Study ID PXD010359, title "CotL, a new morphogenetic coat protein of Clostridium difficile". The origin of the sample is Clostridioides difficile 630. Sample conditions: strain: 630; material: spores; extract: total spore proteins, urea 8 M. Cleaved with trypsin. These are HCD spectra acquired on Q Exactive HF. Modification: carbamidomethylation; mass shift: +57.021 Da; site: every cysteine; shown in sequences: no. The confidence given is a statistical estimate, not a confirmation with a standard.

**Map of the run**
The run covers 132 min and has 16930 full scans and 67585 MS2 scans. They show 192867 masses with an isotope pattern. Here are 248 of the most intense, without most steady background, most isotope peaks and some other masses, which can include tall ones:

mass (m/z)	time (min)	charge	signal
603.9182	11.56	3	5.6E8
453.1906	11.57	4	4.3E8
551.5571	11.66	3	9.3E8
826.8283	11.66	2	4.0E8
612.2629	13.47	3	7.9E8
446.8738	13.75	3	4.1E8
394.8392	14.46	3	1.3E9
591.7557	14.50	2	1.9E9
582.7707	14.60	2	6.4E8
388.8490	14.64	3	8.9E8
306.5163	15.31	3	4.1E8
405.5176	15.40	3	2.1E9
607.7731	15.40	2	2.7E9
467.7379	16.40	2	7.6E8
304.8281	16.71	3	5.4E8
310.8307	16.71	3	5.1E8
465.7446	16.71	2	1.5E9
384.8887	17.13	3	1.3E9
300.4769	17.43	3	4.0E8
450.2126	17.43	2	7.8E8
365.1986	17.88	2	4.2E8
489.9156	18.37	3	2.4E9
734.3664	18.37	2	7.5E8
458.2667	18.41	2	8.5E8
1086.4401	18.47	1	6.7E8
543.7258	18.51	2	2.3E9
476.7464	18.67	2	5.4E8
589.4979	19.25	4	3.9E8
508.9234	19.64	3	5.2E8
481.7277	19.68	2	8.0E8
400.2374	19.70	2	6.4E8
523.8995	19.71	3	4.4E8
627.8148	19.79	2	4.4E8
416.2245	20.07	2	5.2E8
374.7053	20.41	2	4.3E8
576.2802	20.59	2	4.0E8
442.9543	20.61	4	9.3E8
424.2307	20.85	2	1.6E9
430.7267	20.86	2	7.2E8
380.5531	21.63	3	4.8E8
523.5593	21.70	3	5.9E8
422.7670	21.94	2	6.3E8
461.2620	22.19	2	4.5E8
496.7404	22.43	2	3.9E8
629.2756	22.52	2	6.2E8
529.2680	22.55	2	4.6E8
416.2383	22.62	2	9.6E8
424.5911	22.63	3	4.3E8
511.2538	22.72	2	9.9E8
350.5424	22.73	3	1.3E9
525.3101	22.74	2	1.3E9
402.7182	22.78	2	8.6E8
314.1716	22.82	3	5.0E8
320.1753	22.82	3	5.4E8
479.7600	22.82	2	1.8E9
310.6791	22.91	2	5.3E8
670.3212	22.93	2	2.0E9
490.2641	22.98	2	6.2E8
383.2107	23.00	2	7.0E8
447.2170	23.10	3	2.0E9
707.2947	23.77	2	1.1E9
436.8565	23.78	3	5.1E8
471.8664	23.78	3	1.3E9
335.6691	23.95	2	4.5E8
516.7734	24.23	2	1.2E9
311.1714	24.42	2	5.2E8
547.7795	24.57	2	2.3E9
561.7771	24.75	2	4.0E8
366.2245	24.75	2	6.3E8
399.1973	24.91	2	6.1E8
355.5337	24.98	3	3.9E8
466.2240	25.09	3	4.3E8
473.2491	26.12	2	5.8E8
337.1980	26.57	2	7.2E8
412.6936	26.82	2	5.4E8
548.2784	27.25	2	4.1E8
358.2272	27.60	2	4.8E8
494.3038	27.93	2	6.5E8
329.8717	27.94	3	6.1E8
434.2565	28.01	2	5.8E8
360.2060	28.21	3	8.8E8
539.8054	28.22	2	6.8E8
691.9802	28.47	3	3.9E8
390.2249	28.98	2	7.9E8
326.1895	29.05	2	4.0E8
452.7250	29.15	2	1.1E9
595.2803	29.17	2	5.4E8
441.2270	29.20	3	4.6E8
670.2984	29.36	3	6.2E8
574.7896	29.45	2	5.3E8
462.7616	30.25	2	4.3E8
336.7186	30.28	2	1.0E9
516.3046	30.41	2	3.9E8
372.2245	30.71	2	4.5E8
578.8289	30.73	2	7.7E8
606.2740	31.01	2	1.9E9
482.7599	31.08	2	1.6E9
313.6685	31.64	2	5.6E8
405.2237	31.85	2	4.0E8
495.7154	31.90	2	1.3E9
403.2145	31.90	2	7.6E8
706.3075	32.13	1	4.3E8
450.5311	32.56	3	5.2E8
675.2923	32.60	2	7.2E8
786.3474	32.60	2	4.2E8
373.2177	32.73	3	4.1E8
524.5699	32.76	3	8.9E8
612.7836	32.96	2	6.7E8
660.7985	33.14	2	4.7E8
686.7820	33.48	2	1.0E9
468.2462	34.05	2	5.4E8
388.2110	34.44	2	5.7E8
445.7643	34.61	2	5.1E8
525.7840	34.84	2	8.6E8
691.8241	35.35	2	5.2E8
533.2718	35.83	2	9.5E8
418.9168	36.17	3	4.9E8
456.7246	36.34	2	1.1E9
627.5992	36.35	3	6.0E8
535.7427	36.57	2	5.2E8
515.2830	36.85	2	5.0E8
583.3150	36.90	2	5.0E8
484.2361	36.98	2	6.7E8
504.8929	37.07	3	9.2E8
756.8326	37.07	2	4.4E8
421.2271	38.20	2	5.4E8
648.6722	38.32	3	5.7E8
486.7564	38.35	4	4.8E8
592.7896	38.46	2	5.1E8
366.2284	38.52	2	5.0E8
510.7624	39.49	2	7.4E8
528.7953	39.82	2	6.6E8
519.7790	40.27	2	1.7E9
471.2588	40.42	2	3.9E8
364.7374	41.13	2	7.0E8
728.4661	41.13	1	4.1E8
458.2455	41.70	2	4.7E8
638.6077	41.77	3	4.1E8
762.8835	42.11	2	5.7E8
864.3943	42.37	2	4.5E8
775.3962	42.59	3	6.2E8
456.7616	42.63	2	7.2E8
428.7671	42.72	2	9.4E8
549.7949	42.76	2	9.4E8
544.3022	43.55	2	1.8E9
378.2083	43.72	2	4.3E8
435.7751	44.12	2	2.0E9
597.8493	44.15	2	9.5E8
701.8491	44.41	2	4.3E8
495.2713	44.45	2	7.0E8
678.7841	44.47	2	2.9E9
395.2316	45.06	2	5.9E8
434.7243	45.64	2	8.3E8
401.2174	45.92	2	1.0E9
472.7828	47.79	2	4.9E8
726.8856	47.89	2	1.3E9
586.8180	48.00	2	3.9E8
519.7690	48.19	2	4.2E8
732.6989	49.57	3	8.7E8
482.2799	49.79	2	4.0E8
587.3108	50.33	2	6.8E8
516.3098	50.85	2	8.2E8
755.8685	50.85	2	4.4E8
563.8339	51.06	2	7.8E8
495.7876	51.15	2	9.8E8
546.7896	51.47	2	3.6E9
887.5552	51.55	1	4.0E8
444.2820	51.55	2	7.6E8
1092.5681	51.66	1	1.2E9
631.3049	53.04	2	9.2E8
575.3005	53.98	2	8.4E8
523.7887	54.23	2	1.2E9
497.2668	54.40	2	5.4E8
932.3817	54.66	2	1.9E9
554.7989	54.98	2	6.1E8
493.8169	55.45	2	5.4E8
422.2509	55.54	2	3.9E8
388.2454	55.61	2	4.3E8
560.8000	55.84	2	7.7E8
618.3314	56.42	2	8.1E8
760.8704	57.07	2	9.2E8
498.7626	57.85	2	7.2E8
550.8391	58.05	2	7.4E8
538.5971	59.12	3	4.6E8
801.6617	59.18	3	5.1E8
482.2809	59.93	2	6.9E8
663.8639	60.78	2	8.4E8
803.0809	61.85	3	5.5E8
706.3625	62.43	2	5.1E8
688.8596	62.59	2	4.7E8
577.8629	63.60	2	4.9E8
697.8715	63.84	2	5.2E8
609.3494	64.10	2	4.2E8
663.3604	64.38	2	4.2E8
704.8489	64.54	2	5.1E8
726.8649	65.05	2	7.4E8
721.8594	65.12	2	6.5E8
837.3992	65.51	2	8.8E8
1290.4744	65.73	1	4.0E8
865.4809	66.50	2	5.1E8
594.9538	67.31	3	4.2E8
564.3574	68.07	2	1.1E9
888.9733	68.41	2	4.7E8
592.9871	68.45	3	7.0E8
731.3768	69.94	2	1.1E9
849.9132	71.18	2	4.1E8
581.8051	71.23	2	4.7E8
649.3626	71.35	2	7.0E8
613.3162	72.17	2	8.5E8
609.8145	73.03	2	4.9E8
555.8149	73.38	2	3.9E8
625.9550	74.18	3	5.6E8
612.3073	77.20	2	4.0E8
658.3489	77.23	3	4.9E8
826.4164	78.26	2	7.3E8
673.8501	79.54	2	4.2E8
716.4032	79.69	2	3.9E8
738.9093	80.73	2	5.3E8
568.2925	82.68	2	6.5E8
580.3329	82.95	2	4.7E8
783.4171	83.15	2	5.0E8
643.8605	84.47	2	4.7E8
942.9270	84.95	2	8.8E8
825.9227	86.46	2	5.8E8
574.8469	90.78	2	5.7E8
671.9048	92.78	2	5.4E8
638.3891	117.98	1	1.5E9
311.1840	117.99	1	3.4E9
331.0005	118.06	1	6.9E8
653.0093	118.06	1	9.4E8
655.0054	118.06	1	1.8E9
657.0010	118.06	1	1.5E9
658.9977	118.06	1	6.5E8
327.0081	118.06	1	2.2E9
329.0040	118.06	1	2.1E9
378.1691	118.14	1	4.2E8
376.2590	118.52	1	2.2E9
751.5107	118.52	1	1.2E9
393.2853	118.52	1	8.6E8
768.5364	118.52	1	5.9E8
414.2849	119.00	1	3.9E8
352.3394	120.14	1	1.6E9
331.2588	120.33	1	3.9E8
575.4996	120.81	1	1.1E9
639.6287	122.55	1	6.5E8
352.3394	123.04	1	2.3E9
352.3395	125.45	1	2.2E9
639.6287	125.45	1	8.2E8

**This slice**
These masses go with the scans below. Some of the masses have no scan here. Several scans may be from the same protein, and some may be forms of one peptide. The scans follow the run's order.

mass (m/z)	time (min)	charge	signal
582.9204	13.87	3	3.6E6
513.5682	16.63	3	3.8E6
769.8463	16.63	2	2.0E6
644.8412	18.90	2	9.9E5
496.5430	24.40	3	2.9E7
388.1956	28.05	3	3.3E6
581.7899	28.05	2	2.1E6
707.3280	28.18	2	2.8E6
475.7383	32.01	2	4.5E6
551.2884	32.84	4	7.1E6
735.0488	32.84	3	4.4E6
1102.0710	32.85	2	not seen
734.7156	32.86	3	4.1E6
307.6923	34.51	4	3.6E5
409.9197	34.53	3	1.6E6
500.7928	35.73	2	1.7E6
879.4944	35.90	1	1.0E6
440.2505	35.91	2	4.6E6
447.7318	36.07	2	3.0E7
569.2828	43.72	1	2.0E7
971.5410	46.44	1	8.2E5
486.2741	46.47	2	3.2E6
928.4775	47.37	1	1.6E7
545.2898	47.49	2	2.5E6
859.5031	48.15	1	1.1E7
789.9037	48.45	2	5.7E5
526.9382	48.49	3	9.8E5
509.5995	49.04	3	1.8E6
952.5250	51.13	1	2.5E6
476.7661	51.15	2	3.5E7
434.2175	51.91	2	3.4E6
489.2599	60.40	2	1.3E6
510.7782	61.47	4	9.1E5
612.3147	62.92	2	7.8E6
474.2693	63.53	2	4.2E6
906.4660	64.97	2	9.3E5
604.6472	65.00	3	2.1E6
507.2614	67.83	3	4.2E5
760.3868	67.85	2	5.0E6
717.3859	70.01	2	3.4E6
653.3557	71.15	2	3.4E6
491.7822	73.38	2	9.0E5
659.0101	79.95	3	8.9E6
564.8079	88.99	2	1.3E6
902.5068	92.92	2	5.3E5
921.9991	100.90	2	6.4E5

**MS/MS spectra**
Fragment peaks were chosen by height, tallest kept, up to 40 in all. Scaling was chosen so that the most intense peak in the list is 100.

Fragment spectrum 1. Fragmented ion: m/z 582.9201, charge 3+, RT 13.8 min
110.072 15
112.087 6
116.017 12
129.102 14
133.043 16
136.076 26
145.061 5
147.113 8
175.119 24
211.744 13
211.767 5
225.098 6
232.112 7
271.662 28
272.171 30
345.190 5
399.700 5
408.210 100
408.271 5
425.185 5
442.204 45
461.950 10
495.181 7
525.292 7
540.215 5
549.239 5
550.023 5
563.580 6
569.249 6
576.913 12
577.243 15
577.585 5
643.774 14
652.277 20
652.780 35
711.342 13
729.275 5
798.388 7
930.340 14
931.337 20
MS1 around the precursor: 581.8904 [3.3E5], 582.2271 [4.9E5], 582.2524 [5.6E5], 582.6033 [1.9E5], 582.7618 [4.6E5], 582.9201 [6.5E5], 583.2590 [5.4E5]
Peak labels: nothing assigned
Proposed sequence: no confident match

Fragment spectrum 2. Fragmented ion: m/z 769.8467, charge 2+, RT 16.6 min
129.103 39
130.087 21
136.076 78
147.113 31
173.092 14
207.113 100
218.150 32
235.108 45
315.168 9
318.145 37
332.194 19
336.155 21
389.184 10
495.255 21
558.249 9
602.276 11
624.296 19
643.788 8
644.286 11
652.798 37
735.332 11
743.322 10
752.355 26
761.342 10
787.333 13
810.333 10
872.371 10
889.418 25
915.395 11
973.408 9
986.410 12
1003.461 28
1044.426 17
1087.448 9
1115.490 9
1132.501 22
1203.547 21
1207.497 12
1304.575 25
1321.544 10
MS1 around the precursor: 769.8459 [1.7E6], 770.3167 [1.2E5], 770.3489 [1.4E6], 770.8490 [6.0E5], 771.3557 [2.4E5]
Peak labels: 129.10 -> y1-18 | 130.09 -> y1-17 | 136.08 -> imm. Y | 147.11 -> y1 | 173.09 -> int. TA | 207.11 -> a2 | 218.15 -> y2 | 235.11 -> b2 | 315.17 -> y3-17 | 318.15 -> b3-18 | 332.19 -> y3 | 336.16 -> b3 | 389.18 -> b4-18 | 495.26 -> y4 | 558.25 -> y9-17(2+) | 602.28 -> y10(2+) | 624.30 -> y5 | 643.79 -> y11-18(2+) | 644.29 -> y11-17(2+) | 652.80 -> y11(2+) | 735.33 -> y6-17 | 752.36 -> y6 | 761.34 -> precursor-17(2+) | 787.33 -> b7 | 889.42 -> y7 | 915.40 -> b8 | 1003.46 -> y8 | 1044.43 -> b9 | 1115.49 -> y9-17 | 1132.50 -> y9 | 1203.55 -> y10 | 1207.50 -> b10 | 1304.58 -> y11 | 1321.54 -> b11
Proposed sequence: AYTAENHQEYNAK
Est. probability: 99%

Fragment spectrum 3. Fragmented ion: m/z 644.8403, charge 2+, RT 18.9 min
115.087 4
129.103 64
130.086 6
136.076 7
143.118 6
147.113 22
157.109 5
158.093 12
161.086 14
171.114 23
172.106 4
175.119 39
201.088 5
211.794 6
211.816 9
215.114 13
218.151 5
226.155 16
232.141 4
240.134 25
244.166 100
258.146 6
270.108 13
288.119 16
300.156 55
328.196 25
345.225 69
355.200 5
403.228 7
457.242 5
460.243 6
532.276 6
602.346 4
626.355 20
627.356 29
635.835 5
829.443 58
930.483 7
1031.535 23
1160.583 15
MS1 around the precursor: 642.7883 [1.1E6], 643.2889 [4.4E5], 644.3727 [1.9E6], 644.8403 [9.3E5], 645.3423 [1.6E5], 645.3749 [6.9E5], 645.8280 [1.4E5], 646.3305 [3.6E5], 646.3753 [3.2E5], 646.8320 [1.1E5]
Peak labels: 129.10 -> y1-18 | 130.09 -> y1-17 | 147.11 -> y1 | 218.15 -> y2 | 240.13 -> b2-18 | 258.15 -> b2 | 300.16 -> int. TTP | 328.20 -> y3-18 | 403.23 -> y4 | 457.24 -> y9-17(2+) | 460.24 -> b4 | 532.28 -> y5 | 627.36 -> y6-18 | 635.84 -> precursor-18(2+) | 829.44 -> y8 | 930.48 -> y9 | 1031.54 -> y10 | 1160.58 -> y11
Proposed sequence: KETTPSIEGQAK
Est. probability: 99%

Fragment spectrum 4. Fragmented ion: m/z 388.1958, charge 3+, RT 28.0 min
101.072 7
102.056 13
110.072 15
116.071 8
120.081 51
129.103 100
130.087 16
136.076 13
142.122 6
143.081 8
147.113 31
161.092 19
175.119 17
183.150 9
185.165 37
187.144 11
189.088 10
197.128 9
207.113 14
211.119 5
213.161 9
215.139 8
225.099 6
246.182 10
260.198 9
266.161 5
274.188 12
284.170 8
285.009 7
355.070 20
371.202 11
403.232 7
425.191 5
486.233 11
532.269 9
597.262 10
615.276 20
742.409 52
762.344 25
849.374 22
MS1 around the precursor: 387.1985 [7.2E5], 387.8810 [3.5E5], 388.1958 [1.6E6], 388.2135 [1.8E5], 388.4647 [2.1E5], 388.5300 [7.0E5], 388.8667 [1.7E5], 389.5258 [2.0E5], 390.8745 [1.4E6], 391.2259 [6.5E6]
Peak labels: 102.06 -> imm. E | 110.07 -> imm. H | 120.08 -> imm. F | 129.10 -> y1-18 | 130.09 -> y1-17 | 147.11 -> y1 | 161.09 -> int. TS-28 | 185.17 -> a2 | 187.14 -> int. LT-28 | 189.09 -> int. TS | 197.13 -> int. LT-18 | 213.16 -> b2 | 215.14 -> int. LT | 225.10 -> int. SH | 266.16 -> y2-18 | 284.17 -> y2 | 371.20 -> y3 | 425.19 -> y7(2+) | 486.23 -> y4 | 597.26 -> y5-18 | 615.28 -> y5 | 762.34 -> y6 | 849.37 -> y7
Proposed sequence: VLTSFEDSHK
Est. probability: 99%

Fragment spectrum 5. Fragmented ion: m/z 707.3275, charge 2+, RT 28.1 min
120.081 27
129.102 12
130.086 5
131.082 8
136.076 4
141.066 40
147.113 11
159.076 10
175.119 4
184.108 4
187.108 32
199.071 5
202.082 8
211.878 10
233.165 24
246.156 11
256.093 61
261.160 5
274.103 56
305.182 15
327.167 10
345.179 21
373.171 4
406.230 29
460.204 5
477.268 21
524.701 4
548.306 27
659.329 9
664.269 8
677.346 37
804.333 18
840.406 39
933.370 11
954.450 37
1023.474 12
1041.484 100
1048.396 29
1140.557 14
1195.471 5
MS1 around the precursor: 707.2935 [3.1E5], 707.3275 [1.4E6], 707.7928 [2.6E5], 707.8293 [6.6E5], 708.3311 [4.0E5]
Peak labels: 129.10 -> y1-18 | 130.09 -> y1-17 | 131.08 -> a2 | 136.08 -> imm. Y | 141.07 -> b2-18 | 147.11 -> y1 | 159.08 -> b2 | 187.11 -> int. VS | 202.08 -> int. SN | 256.09 -> b3-18 | 274.10 -> b3 | 305.18 -> y3 | 345.18 -> a4 | 373.17 -> b4 | 406.23 -> y4 | 460.20 -> b5 | 477.27 -> y5 | 548.31 -> y6 | 677.35 -> y7 | 840.41 -> y8 | 954.45 -> y9 | 1023.47 -> y10-18 | 1041.48 -> y10 | 1140.56 -> y11
Proposed sequence: GTDVSNYEAATGTK
Est. probability: 99%

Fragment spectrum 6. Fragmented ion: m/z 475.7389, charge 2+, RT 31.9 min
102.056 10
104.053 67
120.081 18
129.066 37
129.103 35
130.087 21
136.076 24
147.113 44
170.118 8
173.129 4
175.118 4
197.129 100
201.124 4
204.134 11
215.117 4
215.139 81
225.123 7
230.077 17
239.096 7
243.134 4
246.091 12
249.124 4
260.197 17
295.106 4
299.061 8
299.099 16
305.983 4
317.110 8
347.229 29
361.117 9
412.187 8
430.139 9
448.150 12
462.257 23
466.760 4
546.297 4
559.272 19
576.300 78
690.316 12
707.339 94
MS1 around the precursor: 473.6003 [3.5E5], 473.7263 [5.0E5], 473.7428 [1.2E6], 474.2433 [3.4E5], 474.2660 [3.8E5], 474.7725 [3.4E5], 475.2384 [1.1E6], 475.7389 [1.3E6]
Peak labels: 102.06 -> a1 | 104.05 -> imm. M | 129.10 -> y1-18 | 130.09 -> y1-17 | 147.11 -> y1 | 173.13 -> int. SL-28 | 201.12 -> int. SL | 215.14 -> a2 | 225.12 -> b2-18 | 230.08 -> int. ND | 243.13 -> b2 | 246.09 -> int. MN | 260.20 -> y2 | 299.10 -> int. NDS-18 | 317.11 -> int. NDS | 347.23 -> y3 | 361.12 -> int. MND | 448.15 -> int. MNDS | 462.26 -> y4 | 559.27 -> y5-17 | 576.30 -> y5 | 690.32 -> y6-17 | 707.34 -> y6
Proposed sequence: EIMNDSLK with an M+1 precursor
Est. probability: 99%

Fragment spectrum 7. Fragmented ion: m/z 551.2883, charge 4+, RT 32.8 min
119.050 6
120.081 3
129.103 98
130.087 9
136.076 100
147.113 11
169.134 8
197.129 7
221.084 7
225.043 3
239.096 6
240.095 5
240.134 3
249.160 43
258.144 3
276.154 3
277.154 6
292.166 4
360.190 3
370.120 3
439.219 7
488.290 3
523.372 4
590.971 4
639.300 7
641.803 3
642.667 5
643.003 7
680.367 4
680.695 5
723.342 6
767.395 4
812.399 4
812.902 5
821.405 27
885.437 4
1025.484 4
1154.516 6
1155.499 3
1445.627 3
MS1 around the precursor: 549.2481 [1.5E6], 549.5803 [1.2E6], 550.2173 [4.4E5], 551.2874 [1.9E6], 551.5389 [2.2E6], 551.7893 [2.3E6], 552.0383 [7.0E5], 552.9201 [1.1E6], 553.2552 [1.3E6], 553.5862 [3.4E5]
Peak labels: 129.10 -> y1-18 | 130.09 -> y1-17 | 136.08 -> imm. Y | 147.11 -> y1 | 169.13 -> int. PV-28 | 197.13 -> int. PV | 249.16 -> a2 | 258.14 -> y2-18 | 276.15 -> y2 | 277.15 -> b2 | 292.17 -> int. YK | 360.19 -> int. PVY | 439.22 -> y3 | 488.29 -> int. KPVY | 639.30 -> y5 | 641.80 -> y10(2+) | 642.67 -> y16(3+) | 643.00 -> b16(3+) | 680.37 -> y17(3+) | 680.70 -> y17(3+) M+1 | 723.34 -> y11(2+) | 767.40 -> y6 | 812.40 -> y13-18(2+) | 812.90 -> y13-17(2+) | 821.41 -> y13(2+) | 885.44 -> y14(2+) | 1025.48 -> y8 | 1154.52 -> y9
Proposed sequence: YLGVKPVYKEEEKAEYEK
Est. probability: 99%

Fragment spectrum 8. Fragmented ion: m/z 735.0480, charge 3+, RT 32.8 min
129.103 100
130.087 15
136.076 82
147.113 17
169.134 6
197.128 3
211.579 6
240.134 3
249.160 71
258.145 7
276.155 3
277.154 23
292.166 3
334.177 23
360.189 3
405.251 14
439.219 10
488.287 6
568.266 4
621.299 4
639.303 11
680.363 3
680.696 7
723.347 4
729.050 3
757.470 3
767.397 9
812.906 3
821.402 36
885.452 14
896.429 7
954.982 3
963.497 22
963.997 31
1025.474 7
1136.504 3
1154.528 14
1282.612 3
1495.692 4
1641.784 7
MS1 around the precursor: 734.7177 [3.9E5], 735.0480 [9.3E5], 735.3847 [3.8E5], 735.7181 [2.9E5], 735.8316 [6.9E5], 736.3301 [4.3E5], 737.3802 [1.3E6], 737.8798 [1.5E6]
Peak labels: 129.10 -> y1-18 | 130.09 -> y1-17 | 136.08 -> imm. Y | 147.11 -> y1 | 169.13 -> int. PV-28 | 197.13 -> int. PV | 249.16 -> a2 | 258.15 -> y2-18 | 276.16 -> y2 | 277.15 -> b2 | 292.17 -> int. YK | 334.18 -> b3 | 439.22 -> y3 | 488.29 -> int. KPVY | 568.27 -> y4 | 621.30 -> y5-18 | 639.30 -> y5 | 680.36 -> y17(3+) | 680.70 -> y17(3+) M+1 | 723.35 -> y11(2+) | 729.05 -> precursor-17(3+) | 757.47 -> b7 | 767.40 -> y6 | 812.91 -> y13-17(2+) | 821.40 -> y13(2+) | 885.45 -> y14(2+) | 896.43 -> y7 | 954.98 -> b16-18(2+) | 963.50 -> y16(2+) | 964.00 -> b16(2+) | 1025.47 -> y8 | 1136.50 -> y9-18 | 1154.53 -> y9 | 1282.61 -> y10 | 1641.78 -> y13
Proposed sequence: YLGVKPVYKEEEKAEYEK with an M+1 precursor
Est. probability: 99%

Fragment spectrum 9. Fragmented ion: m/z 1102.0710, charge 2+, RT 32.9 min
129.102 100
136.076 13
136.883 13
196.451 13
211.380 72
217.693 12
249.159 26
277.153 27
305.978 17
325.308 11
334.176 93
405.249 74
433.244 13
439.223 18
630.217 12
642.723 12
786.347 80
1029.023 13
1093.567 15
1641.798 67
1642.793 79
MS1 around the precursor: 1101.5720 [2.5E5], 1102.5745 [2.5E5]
Peak labels: 129.10 -> y1-18 | 136.08 -> imm. Y | 249.16 -> a2 | 277.15 -> b2 | 334.18 -> b3 | 405.25 -> a4 | 433.24 -> b4 | 439.22 -> y3 | 1641.80 -> y13 | 1642.79 -> y13 M+1
Proposed sequence: YLGVKPVYKEEEKAEYEK with an M+1 precursor
Est. probability: 90%

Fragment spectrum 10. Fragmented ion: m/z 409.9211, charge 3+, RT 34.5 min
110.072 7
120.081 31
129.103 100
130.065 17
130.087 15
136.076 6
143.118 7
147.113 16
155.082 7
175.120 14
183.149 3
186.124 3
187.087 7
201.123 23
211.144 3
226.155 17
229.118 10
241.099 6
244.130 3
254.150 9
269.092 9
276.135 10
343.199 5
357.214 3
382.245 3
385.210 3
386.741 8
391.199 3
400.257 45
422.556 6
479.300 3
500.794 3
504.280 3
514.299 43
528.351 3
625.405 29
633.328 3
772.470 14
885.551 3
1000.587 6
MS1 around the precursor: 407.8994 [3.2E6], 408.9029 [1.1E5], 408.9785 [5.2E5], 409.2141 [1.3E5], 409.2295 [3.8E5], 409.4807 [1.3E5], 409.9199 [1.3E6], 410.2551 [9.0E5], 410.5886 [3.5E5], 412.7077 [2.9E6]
Peak labels: 120.08 -> imm. F | 129.10 -> y1-18 | 130.09 -> y1-17 | 147.11 -> y1 | 211.14 -> b2-17 | 254.15 -> int. PGV | 343.20 -> b3 | 357.21 -> int. KDI | 382.25 -> y4-18 | 386.74 -> y7(2+) | 400.26 -> y4 | 479.30 -> int. PKPGV | 500.79 -> y9(2+) | 504.28 -> int. KDIF | 528.35 -> y5 | 625.41 -> y6 | 772.47 -> y7 | 885.55 -> y8 | 1000.59 -> y9
Proposed sequence: VKDIFPKPGVK
Est. probability: 99%

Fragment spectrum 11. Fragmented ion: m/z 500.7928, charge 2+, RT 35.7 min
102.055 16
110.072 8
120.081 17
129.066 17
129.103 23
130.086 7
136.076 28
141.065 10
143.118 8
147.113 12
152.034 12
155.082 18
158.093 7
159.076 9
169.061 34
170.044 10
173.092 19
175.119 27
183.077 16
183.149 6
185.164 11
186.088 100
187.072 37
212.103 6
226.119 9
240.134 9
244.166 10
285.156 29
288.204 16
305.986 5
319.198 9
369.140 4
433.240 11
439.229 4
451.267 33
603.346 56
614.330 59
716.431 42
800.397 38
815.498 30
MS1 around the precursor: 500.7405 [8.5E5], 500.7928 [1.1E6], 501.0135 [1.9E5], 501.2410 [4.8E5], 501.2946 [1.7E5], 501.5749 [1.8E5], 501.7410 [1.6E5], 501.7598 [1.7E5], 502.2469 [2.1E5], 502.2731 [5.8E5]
Peak labels: 129.10 -> y1-18 | 130.09 -> y1-17 | 147.11 -> y1 | 155.08 -> int. TA-18 | 158.09 -> a2 | 169.06 -> b2-17 | 173.09 -> int. TA | 186.09 -> b2 | 285.16 -> b3 | 319.20 -> y3 | 433.24 -> y4 | 603.35 -> y6 | 716.43 -> y7 | 815.50 -> y8
Proposed sequence: GQVIGINTAK
Est. probability: 99%

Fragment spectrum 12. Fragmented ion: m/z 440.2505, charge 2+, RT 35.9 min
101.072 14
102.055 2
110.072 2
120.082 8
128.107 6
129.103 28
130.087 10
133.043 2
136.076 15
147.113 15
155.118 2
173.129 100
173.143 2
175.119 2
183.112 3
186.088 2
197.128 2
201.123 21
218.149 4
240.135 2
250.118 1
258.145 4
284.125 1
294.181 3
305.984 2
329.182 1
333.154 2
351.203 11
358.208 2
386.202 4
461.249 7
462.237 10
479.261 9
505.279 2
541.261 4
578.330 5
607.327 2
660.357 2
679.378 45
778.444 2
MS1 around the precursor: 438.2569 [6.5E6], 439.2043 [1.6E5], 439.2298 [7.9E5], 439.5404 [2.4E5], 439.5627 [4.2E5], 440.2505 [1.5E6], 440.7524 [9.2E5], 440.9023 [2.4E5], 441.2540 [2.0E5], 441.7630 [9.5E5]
Peak labels: 101.07 -> imm. Q | 120.08 -> imm. F | 129.10 -> y1-18 | 130.09 -> y1-17 | 147.11 -> y1 | 173.13 -> a2 | 183.11 -> b2-18 | 186.09 -> int. QG | 201.12 -> b2 | 240.14 -> y4(2+) | 294.18 -> y2 | 329.18 -> int. TVQ | 333.15 -> int. QGF | 351.20 -> y3 | 386.20 -> int. TVQG | 461.25 -> y4-18 | 462.24 -> y4-17 | 479.26 -> y4 | 578.33 -> y5 | 679.38 -> y6 | 778.44 -> y7
Proposed sequence: TVTVQGFK
Est. probability: 99%

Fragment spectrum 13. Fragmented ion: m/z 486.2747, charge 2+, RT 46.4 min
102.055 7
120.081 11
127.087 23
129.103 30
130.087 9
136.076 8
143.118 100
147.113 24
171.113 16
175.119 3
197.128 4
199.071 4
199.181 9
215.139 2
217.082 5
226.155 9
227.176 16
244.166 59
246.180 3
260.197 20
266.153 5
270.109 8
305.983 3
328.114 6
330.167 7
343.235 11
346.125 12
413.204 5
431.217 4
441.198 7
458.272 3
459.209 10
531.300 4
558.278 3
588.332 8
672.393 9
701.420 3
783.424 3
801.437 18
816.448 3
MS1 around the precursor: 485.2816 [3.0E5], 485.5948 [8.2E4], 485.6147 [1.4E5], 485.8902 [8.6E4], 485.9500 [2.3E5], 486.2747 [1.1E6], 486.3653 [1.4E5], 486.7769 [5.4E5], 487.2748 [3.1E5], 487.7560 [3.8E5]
Peak labels: 102.06 -> imm. E | 129.10 -> y1-18 | 130.09 -> y1-17 | 143.12 -> a2 | 147.11 -> y1 | 171.11 -> b2 | 197.13 -> int. VP | 199.07 -> int. ES-18 | 217.08 -> int. ES | 226.16 -> y2-18 | 244.17 -> y2 | 328.11 -> int. ESE-18 | 330.17 -> int. IES | 343.24 -> y3 | 346.13 -> int. ESE | 459.21 -> int. IESE | 672.39 -> y6 | 783.42 -> y7-18 | 801.44 -> y7
Proposed sequence: GIESEIVPK
Est. probability: 99%

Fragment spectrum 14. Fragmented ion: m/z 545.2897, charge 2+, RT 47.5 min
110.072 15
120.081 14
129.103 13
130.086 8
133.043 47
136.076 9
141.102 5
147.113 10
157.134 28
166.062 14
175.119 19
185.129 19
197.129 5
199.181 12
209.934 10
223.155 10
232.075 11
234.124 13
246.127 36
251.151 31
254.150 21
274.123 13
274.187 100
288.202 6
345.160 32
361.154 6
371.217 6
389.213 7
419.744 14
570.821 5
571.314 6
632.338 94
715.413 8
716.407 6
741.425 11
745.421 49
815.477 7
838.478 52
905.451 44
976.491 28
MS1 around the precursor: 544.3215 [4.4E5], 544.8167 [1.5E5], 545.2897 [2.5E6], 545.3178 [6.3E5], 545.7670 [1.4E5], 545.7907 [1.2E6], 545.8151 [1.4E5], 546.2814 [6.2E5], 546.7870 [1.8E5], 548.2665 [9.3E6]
Peak labels: 133.04 -> imm. C(cam) | 157.13 -> a2 | 175.12 -> y1 | 185.13 -> b2 | 232.08 -> int. AC | 246.13 -> int. CL-28 | 274.12 -> int. CL | 274.19 -> y2 | 345.16 -> b3 | 361.15 -> int. CLS | 389.21 -> y3 | 632.34 -> y6 | 745.42 -> y7 | 905.45 -> y8 | 976.49 -> y9
Proposed sequence: IACLSGVDVR
Est. probability: 99%

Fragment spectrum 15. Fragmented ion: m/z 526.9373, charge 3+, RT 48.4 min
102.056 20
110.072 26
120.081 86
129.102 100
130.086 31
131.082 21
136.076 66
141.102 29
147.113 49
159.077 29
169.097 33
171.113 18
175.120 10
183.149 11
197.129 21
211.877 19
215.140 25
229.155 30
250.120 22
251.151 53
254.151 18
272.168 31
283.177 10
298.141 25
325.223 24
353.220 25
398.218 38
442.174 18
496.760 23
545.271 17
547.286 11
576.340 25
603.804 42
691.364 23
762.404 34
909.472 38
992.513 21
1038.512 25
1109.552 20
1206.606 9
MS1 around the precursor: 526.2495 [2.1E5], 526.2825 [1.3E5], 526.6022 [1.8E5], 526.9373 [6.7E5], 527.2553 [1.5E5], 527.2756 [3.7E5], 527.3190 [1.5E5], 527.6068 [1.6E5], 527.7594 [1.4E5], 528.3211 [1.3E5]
Peak labels: 102.06 -> imm. E | 120.08 -> imm. F | 129.10 -> y1-18 | 130.09 -> y1-17 | 131.08 -> a2 | 141.10 -> int. PA-28 | 147.11 -> y1 | 159.08 -> b2 | 169.10 -> int. PA | 171.11 -> int. GL | 197.13 -> int. LT-18 | 215.14 -> int. LT | 229.16 -> y2-17 | 254.15 -> b3-18 | 298.14 -> int. PAE | 576.34 -> y5 | 603.80 -> y11(2+) | 691.36 -> y6 | 762.40 -> y7 | 909.47 -> y8 | 1038.51 -> y9 | 1109.55 -> y10 | 1206.61 -> y11
Proposed sequence: TGLTPAEFADSDKVK
Est. probability: 99%

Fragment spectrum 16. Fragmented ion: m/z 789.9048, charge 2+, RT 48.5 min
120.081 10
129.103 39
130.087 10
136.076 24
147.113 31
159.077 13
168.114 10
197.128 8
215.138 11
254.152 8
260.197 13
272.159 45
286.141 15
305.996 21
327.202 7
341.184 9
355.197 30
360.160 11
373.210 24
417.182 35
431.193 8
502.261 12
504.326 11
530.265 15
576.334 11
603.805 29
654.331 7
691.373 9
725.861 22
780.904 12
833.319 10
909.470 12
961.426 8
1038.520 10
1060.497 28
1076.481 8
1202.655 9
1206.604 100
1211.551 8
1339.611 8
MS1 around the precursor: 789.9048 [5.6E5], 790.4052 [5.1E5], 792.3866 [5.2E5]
The same neutral mass as scan 15, at another charge and at about the same time. Recurring here: that scan's b2, y1, y5, y6, y8, y9, y11 and y11(2+).
Peak labels: 120.08 -> imm. F | 129.10 -> y1-18 | 130.09 -> y1-17 | 147.11 -> y1 | 159.08 -> b2 | 197.13 -> int. LT-18 | 215.14 -> int. LT | 254.15 -> b3-18 | 272.16 -> b3 | 355.20 -> b4-18 | 373.21 -> b4 | 576.33 -> y5 | 603.81 -> y11(2+) | 654.33 -> y12(2+) | 691.37 -> y6 | 780.90 -> precursor-18(2+) | 909.47 -> y8 | 1038.52 -> y9 | 1206.60 -> y11
Proposed sequence: TGLTPAEFADSDKVK
Est. probability: 99%

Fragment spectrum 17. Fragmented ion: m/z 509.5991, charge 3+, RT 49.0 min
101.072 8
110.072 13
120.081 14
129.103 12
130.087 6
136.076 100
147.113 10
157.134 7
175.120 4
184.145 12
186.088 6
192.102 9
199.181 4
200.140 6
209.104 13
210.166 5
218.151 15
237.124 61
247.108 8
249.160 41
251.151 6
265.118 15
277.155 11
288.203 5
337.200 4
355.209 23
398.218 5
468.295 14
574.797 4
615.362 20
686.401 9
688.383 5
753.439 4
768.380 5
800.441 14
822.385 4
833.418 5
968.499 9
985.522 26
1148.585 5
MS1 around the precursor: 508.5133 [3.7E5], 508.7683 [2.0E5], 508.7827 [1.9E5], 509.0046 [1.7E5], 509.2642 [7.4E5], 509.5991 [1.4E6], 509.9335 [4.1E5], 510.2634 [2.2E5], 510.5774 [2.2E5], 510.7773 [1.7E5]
Peak labels: 101.07 -> imm. Q | 110.07 -> imm. H | 120.08 -> imm. F | 129.10 -> y1-18 | 130.09 -> y1-17 | 136.08 -> imm. Y | 147.11 -> y1 | 186.09 -> int. GQ | 200.14 -> y2-18 | 209.10 -> int. HA | 218.15 -> y2 | 237.12 -> int. YT-28 | 247.11 -> int. YT-18 | 249.16 -> a2 | 251.15 -> int. LH | 265.12 -> int. YT | 277.16 -> b2 | 337.20 -> y3-18 | 355.21 -> y3 | 398.22 -> int. FLH | 468.30 -> y4 | 574.80 -> y10(2+) | 615.36 -> y5 | 686.40 -> y6 | 800.44 -> y7 | 822.39 -> b7-18 | 968.50 -> y9-17 | 985.52 -> y9 | 1148.59 -> y10
Proposed sequence: IYTYGQNAFLHAK with an M+1 precursor
Est. probability: 99%

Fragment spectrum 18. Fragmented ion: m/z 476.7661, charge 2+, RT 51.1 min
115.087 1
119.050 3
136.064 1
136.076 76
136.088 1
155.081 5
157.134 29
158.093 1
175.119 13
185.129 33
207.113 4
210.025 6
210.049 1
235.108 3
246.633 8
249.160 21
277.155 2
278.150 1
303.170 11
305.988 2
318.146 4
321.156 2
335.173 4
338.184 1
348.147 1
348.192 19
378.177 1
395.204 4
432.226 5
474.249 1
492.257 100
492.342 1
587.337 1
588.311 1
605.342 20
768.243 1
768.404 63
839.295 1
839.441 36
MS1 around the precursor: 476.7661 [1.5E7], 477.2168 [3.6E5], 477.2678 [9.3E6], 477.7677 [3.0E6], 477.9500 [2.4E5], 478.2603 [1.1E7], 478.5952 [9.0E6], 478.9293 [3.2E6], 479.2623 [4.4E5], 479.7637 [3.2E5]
Peak labels: 136.08 -> imm. Y | 155.08 -> int. PG | 157.13 -> a2 | 158.09 -> y1-17 | 175.12 -> y1 | 185.13 -> b2 | 207.11 -> int. AY-28 | 235.11 -> int. AY | 246.63 -> y4(2+) | 249.16 -> int. YI-28 | 277.16 -> int. YI | 318.15 -> int. PGY | 321.16 -> y2-17 | 338.18 -> y2 | 348.19 -> b3 | 378.18 -> y3-17 | 395.20 -> y3 | 474.25 -> y4-18 | 492.26 -> y4 | 588.31 -> y5-17 | 605.34 -> y5 | 768.40 -> y6 | 839.44 -> y7
Proposed sequence: IAYIPGYR
Est. probability: 99%

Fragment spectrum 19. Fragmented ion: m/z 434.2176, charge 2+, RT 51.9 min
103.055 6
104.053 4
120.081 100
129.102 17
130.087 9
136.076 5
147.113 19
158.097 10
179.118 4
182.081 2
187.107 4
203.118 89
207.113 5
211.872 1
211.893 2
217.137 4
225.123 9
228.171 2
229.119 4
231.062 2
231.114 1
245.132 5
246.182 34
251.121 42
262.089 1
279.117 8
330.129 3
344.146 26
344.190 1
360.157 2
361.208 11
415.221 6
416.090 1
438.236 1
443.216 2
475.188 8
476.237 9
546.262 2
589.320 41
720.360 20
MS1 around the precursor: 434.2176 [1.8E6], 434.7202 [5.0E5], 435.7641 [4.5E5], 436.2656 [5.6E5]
Peak labels: 104.05 -> imm. M | 120.08 -> imm. F | 129.10 -> y1-18 | 130.09 -> y1-17 | 147.11 -> y1 | 217.14 -> int. ML-28 | 228.17 -> y2-18 | 229.12 -> int. LD | 231.06 -> int. DD | 245.13 -> int. ML | 246.18 -> y2 | 251.12 -> a2 | 279.12 -> b2 | 330.13 -> int. DDV | 344.15 -> int. LDD | 360.16 -> int. MLD | 361.21 -> y3 | 443.22 -> int. LDDV | 475.19 -> int. MLDD | 476.24 -> y4 | 589.32 -> y5 | 720.36 -> y6
Proposed sequence: FMLDDVK
Est. probability: 99%

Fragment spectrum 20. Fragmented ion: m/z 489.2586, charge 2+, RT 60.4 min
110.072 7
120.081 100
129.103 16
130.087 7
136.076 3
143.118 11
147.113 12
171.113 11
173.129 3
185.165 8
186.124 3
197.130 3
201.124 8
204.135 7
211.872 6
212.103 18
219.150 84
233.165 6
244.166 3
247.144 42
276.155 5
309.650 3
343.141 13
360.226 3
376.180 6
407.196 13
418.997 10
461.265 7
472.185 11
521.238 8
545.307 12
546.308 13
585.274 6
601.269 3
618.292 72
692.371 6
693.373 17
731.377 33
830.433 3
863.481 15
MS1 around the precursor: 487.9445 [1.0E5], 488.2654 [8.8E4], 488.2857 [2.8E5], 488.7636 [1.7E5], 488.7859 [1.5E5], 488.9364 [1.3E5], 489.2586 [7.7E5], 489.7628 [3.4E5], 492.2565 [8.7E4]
Peak labels: 120.08 -> imm. F | 129.10 -> y1-18 | 130.09 -> y1-17 | 147.11 -> y1 | 212.10 -> int. PN | 219.15 -> a2 | 247.14 -> b2 | 276.16 -> y2 | 309.65 -> y5(2+) | 343.14 -> int. PNM | 360.23 -> b3 | 407.20 -> y3 | 472.19 -> int. PNME | 521.24 -> y4 | 601.27 -> y5-17 | 618.29 -> y5 | 731.38 -> y6
Proposed sequence: FVIPNMEK
Est. probability: 99%

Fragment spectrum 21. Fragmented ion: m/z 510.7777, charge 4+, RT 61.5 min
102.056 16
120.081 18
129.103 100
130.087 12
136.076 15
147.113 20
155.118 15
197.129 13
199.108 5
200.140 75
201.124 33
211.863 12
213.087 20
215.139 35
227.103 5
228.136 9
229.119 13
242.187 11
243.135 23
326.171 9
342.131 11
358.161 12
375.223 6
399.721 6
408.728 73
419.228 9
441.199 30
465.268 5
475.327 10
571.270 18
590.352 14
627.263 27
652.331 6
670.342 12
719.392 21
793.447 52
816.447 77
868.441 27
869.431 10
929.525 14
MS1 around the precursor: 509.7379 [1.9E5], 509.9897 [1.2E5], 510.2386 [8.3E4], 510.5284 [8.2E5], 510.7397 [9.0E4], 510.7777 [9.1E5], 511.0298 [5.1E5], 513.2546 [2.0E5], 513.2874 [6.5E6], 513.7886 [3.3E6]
Peak labels: 102.06 -> imm. E | 129.10 -> y1-18 | 130.09 -> y1-17 | 147.11 -> y1 | 242.19 -> b2 | 326.17 -> int. PDL | 342.13 -> int. PED | 358.16 -> int. DIE | 399.72 -> y7-18(2+) | 408.73 -> y7(2+) | 441.20 -> int. PDLD | 465.27 -> y8(2+) | 475.33 -> y4 | 571.27 -> int. PEDTK | 590.35 -> y5 | 627.26 -> int. PDLDAD | 670.34 -> int. PEDTKV | 719.39 -> y6 | 816.45 -> y7 | 868.44 -> b8 | 929.53 -> y8
Proposed sequence: LKPDLDADIELPEDTKVK with an M+1 precursor
Est. probability: 90%

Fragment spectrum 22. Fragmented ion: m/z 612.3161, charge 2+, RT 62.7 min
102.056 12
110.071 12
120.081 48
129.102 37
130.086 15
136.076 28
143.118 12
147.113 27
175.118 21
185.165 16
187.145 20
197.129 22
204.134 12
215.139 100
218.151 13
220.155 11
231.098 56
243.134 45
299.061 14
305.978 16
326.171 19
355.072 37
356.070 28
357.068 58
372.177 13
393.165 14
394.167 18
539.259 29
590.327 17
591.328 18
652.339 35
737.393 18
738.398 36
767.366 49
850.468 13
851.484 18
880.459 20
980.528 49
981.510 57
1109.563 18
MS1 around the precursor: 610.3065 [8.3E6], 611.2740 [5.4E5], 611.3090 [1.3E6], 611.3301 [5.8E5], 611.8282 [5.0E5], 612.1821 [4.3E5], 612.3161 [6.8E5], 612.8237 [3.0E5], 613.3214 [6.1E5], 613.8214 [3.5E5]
Peak labels: 102.06 -> a1 | 136.08 -> imm. Y | 175.12 -> y1 | 215.14 -> a2 | 243.13 -> b2 | 326.17 -> b3-18 | 539.26 -> y4 | 652.34 -> y5 | 767.37 -> y6 | 880.46 -> y7 | 981.51 -> y8
Proposed sequence: EITLDIYNSR
Est. probability: 99%

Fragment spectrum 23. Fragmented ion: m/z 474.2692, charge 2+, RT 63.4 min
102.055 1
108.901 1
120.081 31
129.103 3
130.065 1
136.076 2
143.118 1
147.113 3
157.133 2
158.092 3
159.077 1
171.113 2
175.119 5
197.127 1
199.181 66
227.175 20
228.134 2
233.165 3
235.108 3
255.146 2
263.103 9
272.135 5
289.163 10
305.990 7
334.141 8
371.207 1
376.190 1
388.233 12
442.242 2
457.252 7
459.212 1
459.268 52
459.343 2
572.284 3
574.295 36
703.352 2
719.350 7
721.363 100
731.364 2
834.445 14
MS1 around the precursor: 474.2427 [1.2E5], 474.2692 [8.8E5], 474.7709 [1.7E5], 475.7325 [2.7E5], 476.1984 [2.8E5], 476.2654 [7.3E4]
Peak labels: 120.08 -> imm. F | 143.12 -> int. AV-28 | 158.09 -> y1-17 | 171.11 -> int. AV | 175.12 -> y1 | 199.18 -> a2 | 227.18 -> b2 | 228.13 -> int. AVG | 235.11 -> int. FD-28 | 263.10 -> int. FD | 272.14 -> y3-17 | 289.16 -> y3 | 334.14 -> int. FDA | 371.21 -> y4-17 | 376.19 -> int. LFD | 388.23 -> y4 | 442.24 -> y5-17 | 459.27 -> y5 | 574.30 -> y6 | 703.35 -> y7-18 | 721.36 -> y7 | 834.45 -> y8
Proposed sequence: LLFDAVGGR
Est. probability: 99%

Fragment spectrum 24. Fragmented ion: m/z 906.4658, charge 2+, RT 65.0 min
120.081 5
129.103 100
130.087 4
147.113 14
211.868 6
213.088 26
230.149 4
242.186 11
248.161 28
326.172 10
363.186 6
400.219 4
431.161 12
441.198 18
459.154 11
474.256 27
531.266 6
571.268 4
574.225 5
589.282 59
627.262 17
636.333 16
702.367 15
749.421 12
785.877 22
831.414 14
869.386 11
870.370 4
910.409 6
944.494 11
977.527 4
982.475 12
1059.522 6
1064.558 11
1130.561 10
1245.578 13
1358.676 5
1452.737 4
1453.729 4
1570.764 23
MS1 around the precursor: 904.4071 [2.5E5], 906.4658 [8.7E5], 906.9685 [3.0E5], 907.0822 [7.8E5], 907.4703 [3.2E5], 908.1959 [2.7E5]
Peak labels: 129.10 -> y1-18 | 130.09 -> y1-17 | 147.11 -> y1 | 213.09 -> int. PD | 230.15 -> y2-18 | 242.19 -> b2 | 248.16 -> y2 | 326.17 -> int. PDL | 363.19 -> y3 | 441.20 -> int. PDLD | 571.27 -> y5-18 | 589.28 -> y5 | 627.26 -> int. PDLDAD | 702.37 -> y6 | 785.88 -> y14(2+) | 831.41 -> y7 | 944.49 -> y8 | 1059.52 -> y9 | 1130.56 -> y10 | 1245.58 -> y11 | 1358.68 -> y12 | 1570.76 -> y14
Proposed sequence: LKPDLDADIELPEDTK
Est. probability: 99%

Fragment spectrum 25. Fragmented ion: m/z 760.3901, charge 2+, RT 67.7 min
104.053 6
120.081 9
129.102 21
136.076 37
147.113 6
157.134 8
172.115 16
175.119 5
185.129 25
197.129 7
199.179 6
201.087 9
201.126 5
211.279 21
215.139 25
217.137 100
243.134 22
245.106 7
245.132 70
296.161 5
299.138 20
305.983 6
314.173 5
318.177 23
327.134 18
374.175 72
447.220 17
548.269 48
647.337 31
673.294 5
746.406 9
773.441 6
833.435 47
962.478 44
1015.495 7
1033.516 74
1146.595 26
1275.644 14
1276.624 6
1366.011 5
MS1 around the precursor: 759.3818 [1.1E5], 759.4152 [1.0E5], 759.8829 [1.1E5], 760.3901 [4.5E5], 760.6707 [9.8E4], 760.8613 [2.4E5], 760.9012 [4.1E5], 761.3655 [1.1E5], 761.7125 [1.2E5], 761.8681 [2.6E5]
Peak labels: 104.05 -> imm. M | 129.10 -> y1-18 | 147.11 -> y1 | 157.13 -> int. IA-28 | 185.13 -> int. IA | 201.09 -> int. AE | 215.14 -> int. LE-28 | 217.14 -> a2 | 243.13 -> int. LE | 245.13 -> b2 | 296.16 -> int. EIA-18 | 314.17 -> int. EIA | 318.18 -> y4 | 374.18 -> b3 | 447.22 -> y5 | 548.27 -> y6 | 647.34 -> y7 | 746.41 -> y8 | 833.44 -> y9 | 962.48 -> y10 | 1033.52 -> y11 | 1146.60 -> y12 | 1275.64 -> y13
Proposed sequence: MLEIAESVVTEGGGK
Est. probability: 99%

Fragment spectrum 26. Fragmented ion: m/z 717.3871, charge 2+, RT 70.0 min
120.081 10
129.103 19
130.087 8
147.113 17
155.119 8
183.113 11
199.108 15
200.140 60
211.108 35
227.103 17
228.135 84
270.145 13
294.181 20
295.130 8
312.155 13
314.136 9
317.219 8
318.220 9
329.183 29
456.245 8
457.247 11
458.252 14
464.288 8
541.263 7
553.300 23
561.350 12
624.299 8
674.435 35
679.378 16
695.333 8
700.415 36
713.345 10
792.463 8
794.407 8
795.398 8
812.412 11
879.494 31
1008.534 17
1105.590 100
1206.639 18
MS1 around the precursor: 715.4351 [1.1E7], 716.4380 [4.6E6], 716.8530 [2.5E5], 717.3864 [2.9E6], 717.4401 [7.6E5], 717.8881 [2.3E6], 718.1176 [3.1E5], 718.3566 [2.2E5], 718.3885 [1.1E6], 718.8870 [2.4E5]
Peak labels: 120.08 -> imm. F | 129.10 -> y1-18 | 130.09 -> y1-17 | 147.11 -> y1 | 199.11 -> int. TP | 200.14 -> a2 | 211.11 -> b2-17 | 227.10 -> int. PE | 228.14 -> b2 | 294.18 -> y2 | 312.16 -> b3-17 | 314.14 -> int. PES | 329.18 -> b3 | 464.29 -> y4 | 541.26 -> int. PESLN | 553.30 -> y10(2+) | 624.30 -> b6-18 | 679.38 -> y6 | 792.46 -> y7 | 879.49 -> y8 | 1008.53 -> y9 | 1105.59 -> y10 | 1206.64 -> y11
Proposed sequence: NLTPESLNTAVFK
Est. probability: 99%

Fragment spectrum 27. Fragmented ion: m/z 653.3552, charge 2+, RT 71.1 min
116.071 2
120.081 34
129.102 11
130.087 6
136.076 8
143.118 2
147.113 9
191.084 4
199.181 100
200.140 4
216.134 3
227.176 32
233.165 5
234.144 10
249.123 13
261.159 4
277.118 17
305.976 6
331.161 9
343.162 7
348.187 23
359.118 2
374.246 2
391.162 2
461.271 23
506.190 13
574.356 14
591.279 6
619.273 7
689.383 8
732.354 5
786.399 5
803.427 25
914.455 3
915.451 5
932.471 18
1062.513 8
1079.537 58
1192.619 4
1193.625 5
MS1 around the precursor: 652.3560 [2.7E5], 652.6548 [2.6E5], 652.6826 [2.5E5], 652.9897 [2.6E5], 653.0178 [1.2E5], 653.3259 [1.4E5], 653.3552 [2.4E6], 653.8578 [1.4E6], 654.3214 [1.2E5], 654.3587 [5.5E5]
Peak labels: 120.08 -> imm. F | 129.10 -> y1-18 | 130.09 -> y1-17 | 147.11 -> y1 | 199.18 -> a2 | 216.13 -> y2-18 | 227.18 -> b2 | 233.17 -> int. IF-28 | 234.14 -> y2 | 249.12 -> int. FE-28 | 261.16 -> int. IF | 277.12 -> int. FE | 331.16 -> y3-17 | 343.16 -> int. NDI | 348.19 -> y3 | 359.12 -> int. END | 374.25 -> b3 | 391.16 -> int. FEN | 461.27 -> y4 | 506.19 -> int. FEND | 574.36 -> y5 | 689.38 -> y6 | 732.35 -> b6 | 786.40 -> y7-17 | 803.43 -> y7 | 914.46 -> y8-18 | 915.45 -> y8-17 | 932.47 -> y8 | 1062.51 -> y9-17 | 1079.54 -> y9 | 1192.62 -> y10 | 1193.63 -> y10 M+1
Proposed sequence: IIFENDILNSK
Est. probability: 99%

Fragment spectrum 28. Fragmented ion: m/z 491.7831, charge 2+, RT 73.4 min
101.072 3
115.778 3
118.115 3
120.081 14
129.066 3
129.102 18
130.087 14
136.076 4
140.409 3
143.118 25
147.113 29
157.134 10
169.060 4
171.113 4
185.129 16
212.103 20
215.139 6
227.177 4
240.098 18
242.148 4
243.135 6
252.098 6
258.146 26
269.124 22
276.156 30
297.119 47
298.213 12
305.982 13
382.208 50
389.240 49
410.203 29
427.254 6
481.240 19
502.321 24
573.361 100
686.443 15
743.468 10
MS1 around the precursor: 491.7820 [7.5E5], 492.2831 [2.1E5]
Peak labels: 101.07 -> imm. Q | 129.07 -> int. GA | 129.10 -> y1-18 | 130.09 -> y1-17 | 143.12 -> int. GI-28 | 147.11 -> y1 | 157.13 -> int. IA-28 | 169.06 -> b2 | 171.11 -> int. GI | 185.13 -> int. IA | 212.10 -> a3 | 215.14 -> int. LE-28 | 227.18 -> int. IL | 240.10 -> b3 | 242.15 -> int. AGI | 243.14 -> int. LE | 258.15 -> y2-18 | 269.12 -> a4 | 276.16 -> y2 | 297.12 -> b4 | 298.21 -> int. IAI | 382.21 -> a5 | 389.24 -> y3 | 410.20 -> b5 | 427.25 -> int. AILE | 481.24 -> b6 | 502.32 -> y4 | 573.36 -> y5 | 686.44 -> y6 | 743.47 -> y7
Proposed sequence: [Gln->pyro-Glu]-QGAGIAILEK
Est. probability: 99%

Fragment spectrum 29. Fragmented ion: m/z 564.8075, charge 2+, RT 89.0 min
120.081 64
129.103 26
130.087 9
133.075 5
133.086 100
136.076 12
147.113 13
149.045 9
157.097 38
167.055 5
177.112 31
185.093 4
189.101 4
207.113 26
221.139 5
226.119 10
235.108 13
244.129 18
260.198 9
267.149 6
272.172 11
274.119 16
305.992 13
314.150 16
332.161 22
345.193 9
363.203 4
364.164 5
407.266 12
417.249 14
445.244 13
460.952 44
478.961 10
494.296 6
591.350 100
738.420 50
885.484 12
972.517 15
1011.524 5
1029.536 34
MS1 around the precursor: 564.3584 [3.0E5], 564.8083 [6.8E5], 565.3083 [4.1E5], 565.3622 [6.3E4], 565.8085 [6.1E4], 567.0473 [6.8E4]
Peak labels: 120.08 -> imm. F | 129.10 -> a2 | 130.09 -> y1-17 | 147.11 -> y1 | 157.10 -> b2 | 185.09 -> int. PS | 207.11 -> int. SF-28 | 226.12 -> b3-18 | 235.11 -> int. SF | 244.13 -> b3 | 260.20 -> y2 | 314.15 -> int. FPS-18 | 332.16 -> int. FPS | 407.27 -> y3 | 445.24 -> int. PSFL | 494.30 -> y4 | 591.35 -> y5 | 738.42 -> y6 | 885.48 -> y7 | 972.52 -> y8 | 1011.52 -> y9-18 | 1029.54 -> y9
Proposed sequence: VGSFFPSFLK
Est. probability: 99%

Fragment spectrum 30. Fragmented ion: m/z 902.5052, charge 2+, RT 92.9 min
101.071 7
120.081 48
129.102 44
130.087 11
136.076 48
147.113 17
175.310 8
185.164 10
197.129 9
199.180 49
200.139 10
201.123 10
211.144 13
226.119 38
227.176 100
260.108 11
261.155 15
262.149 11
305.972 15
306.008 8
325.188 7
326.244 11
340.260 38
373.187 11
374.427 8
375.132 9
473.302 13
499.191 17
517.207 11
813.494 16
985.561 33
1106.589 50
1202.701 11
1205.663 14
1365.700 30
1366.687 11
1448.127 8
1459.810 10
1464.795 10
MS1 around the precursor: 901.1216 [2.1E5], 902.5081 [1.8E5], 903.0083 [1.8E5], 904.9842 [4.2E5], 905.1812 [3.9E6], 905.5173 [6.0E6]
Peak labels: 129.10 -> y1-18 | 130.09 -> y1-17 | 147.11 -> y1 | 199.18 -> a2 | 227.18 -> b2 | 260.11 -> int. VC | 261.16 -> y2 | 326.24 -> int. LLV | 340.26 -> b3 | 473.30 -> y4 | 1106.59 -> y11 | 1205.66 -> y12 | 1365.70 -> y13
Proposed sequence: ILLVCVGGMSSTLLVNK
Est. probability: 98%

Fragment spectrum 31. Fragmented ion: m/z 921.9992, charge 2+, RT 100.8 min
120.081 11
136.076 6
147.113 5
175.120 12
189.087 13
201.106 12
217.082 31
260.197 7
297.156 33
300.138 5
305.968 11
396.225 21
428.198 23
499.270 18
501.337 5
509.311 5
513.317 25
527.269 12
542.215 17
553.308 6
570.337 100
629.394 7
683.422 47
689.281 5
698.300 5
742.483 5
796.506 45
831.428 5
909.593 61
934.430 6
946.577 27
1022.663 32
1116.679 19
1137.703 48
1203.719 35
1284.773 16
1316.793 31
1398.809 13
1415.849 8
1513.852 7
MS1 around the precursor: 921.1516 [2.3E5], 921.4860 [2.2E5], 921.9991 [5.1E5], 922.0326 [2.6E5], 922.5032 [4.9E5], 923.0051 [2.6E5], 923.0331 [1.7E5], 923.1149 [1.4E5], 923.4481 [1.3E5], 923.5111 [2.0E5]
Peak labels: 120.08 -> imm. F | 175.12 -> y1 | 189.09 -> a2 | 217.08 -> b2 | 396.23 -> int. LGPQ | 513.32 -> y4 | 542.22 -> b5-17 | 553.31 -> y5-17 | 570.34 -> y5 | 683.42 -> y6 | 689.28 -> b6-17 | 796.51 -> y7 | 909.59 -> y8 | 934.43 -> b8 | 1022.66 -> y9 | 1137.70 -> y10 | 1284.77 -> y11 | 1398.81 -> y12 | 1513.85 -> y13
Proposed sequence: SELDNFDILLLGPQLR
Est. probability: 99%
Likely co-fragmented peptide: MPAQVLSGIGFLGAGAILK, 2+, precursor 922.03. Ions: 147.11 -> y1 | 260.20 -> y2 | 300.14 -> b3 | 428.20 -> b4 | 527.27 -> b5 | 742.48 -> y8 | 946.58 -> y10 | 1116.68 -> y12 | 1203.72 -> y13 | 1316.79 -> y14

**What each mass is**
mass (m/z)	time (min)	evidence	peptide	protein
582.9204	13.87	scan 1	unknown	-
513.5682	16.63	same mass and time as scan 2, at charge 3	AYTAENHQEYNAK	murG
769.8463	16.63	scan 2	AYTAENHQEYNAK	murG
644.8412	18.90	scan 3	KETTPSIEGQAK	murG
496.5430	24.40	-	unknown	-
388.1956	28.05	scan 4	VLTSFEDSHK	murG
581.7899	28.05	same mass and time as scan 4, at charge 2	VLTSFEDSHK	murG
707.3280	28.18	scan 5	GTDVSNYEAATGTK	Serine protease, HrtA family (Q180C8)
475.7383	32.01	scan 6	EIMNDSLK with an M+1 precursor	spoVD
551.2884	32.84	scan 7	YLGVKPVYKEEEKAEYEK	spoVD
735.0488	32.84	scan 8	YLGVKPVYKEEEKAEYEK with an M+1 precursor	spoVD
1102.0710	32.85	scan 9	YLGVKPVYKEEEKAEYEK with an M+1 precursor	spoVD
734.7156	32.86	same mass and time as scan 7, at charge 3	YLGVKPVYKEEEKAEYEK	spoVD
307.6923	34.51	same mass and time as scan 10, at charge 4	VKDIFPKPGVK	spoVD
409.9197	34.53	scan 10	VKDIFPKPGVK	spoVD
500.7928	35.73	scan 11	GQVIGINTAK	Serine protease, HrtA family (Q180C8)
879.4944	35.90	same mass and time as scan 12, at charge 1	TVTVQGFK	murG
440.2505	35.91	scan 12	TVTVQGFK	murG
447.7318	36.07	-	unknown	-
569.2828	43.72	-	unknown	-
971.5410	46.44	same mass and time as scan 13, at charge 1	GIESEIVPK	murG
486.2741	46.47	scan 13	GIESEIVPK	murG
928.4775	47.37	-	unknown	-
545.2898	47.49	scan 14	IACLSGVDVR	cls1
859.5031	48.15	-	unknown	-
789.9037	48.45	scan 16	TGLTPAEFADSDKVK	Serine protease, HrtA family (Q180C8)
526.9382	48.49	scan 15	TGLTPAEFADSDKVK	Serine protease, HrtA family (Q180C8)
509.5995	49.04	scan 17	IYTYGQNAFLHAK with an M+1 precursor	cls1
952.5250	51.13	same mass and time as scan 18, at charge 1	IAYIPGYR	spoVD
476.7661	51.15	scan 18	IAYIPGYR	spoVD
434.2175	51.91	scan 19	FMLDDVK	PTS system, lactose/cellobiose-family IIB component (Q186F7)
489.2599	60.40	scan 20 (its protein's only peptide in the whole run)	FVIPNMEK	Conjugative transposon protein DUF961 family Tn5397, CTn3-Orf23 (Q188T8) (rests on one peptide)
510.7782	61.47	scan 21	LKPDLDADIELPEDTKVK with an M+1 precursor	spoVD
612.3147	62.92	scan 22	EITLDIYNSR	cls1
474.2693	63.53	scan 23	LLFDAVGGR	cls1
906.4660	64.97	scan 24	LKPDLDADIELPEDTK	spoVD
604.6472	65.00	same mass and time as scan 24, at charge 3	LKPDLDADIELPEDTK	spoVD
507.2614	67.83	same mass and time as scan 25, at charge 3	MLEIAESVVTEGGGK	spoVD
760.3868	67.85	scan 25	MLEIAESVVTEGGGK	spoVD
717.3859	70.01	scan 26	NLTPESLNTAVFK	murG
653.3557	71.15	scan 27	IIFENDILNSK	cls1
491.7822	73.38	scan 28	[Gln->pyro-Glu]-QGAGIAILEK	murG
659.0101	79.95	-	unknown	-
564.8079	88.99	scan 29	VGSFFPSFLK	cls1
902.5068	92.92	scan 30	ILLVCVGGMSSTLLVNK	PTS system, lactose/cellobiose-family IIB component (Q186F7)
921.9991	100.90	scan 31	SELDNFDILLLGPQLR	PTS system, lactose/cellobiose-family IIB component (Q186F7)

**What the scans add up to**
- Scans 2, 3, 4, 12, 13, 26 and 28: 7 peptides of UDP-N-acetylglucosamine--N-acetylmuramyl-(pentapeptide) pyrophosphoryl-undecaprenol N-acetylglucosamine transferase (murG, Q182Y6). These scans cover residues 42-50, 57-64, 142-151, 292-304, 309-331 and 391-402 of its 409 residues.
- Scans 5, 11, 15 and 16: 3 peptides of Serine protease, HrtA family (CD630_32840, Q180C8). These scans cover residues 149-163, 226-235 and 273-286 of its 359 residues.
- Scans 6, 7, 8, 9, 10, 18, 21, 24 and 25: 7 peptides of Stage V sporulation protein D (Sporulation-specific penicillin-binding protein) (spoVD, Q182Z0). These scans cover residues 486-508, 570-595 and 620-646 of its 659 residues.
- Scans 14, 17, 22, 23, 27 and 29: 6 peptides of Cardiolipin synthase (cls1, Q180Q2). These scans cover residues 183-191, 208-217, 362-371, 401-413 and 455-475 of its 493 residues.
- Scans 19, 30 and 31: 3 peptides of PTS system, lactose/cellobiose-family IIB component (CD630_16020, Q186F7). These scans cover residues 4-20 and 44-66 of its 100 residues.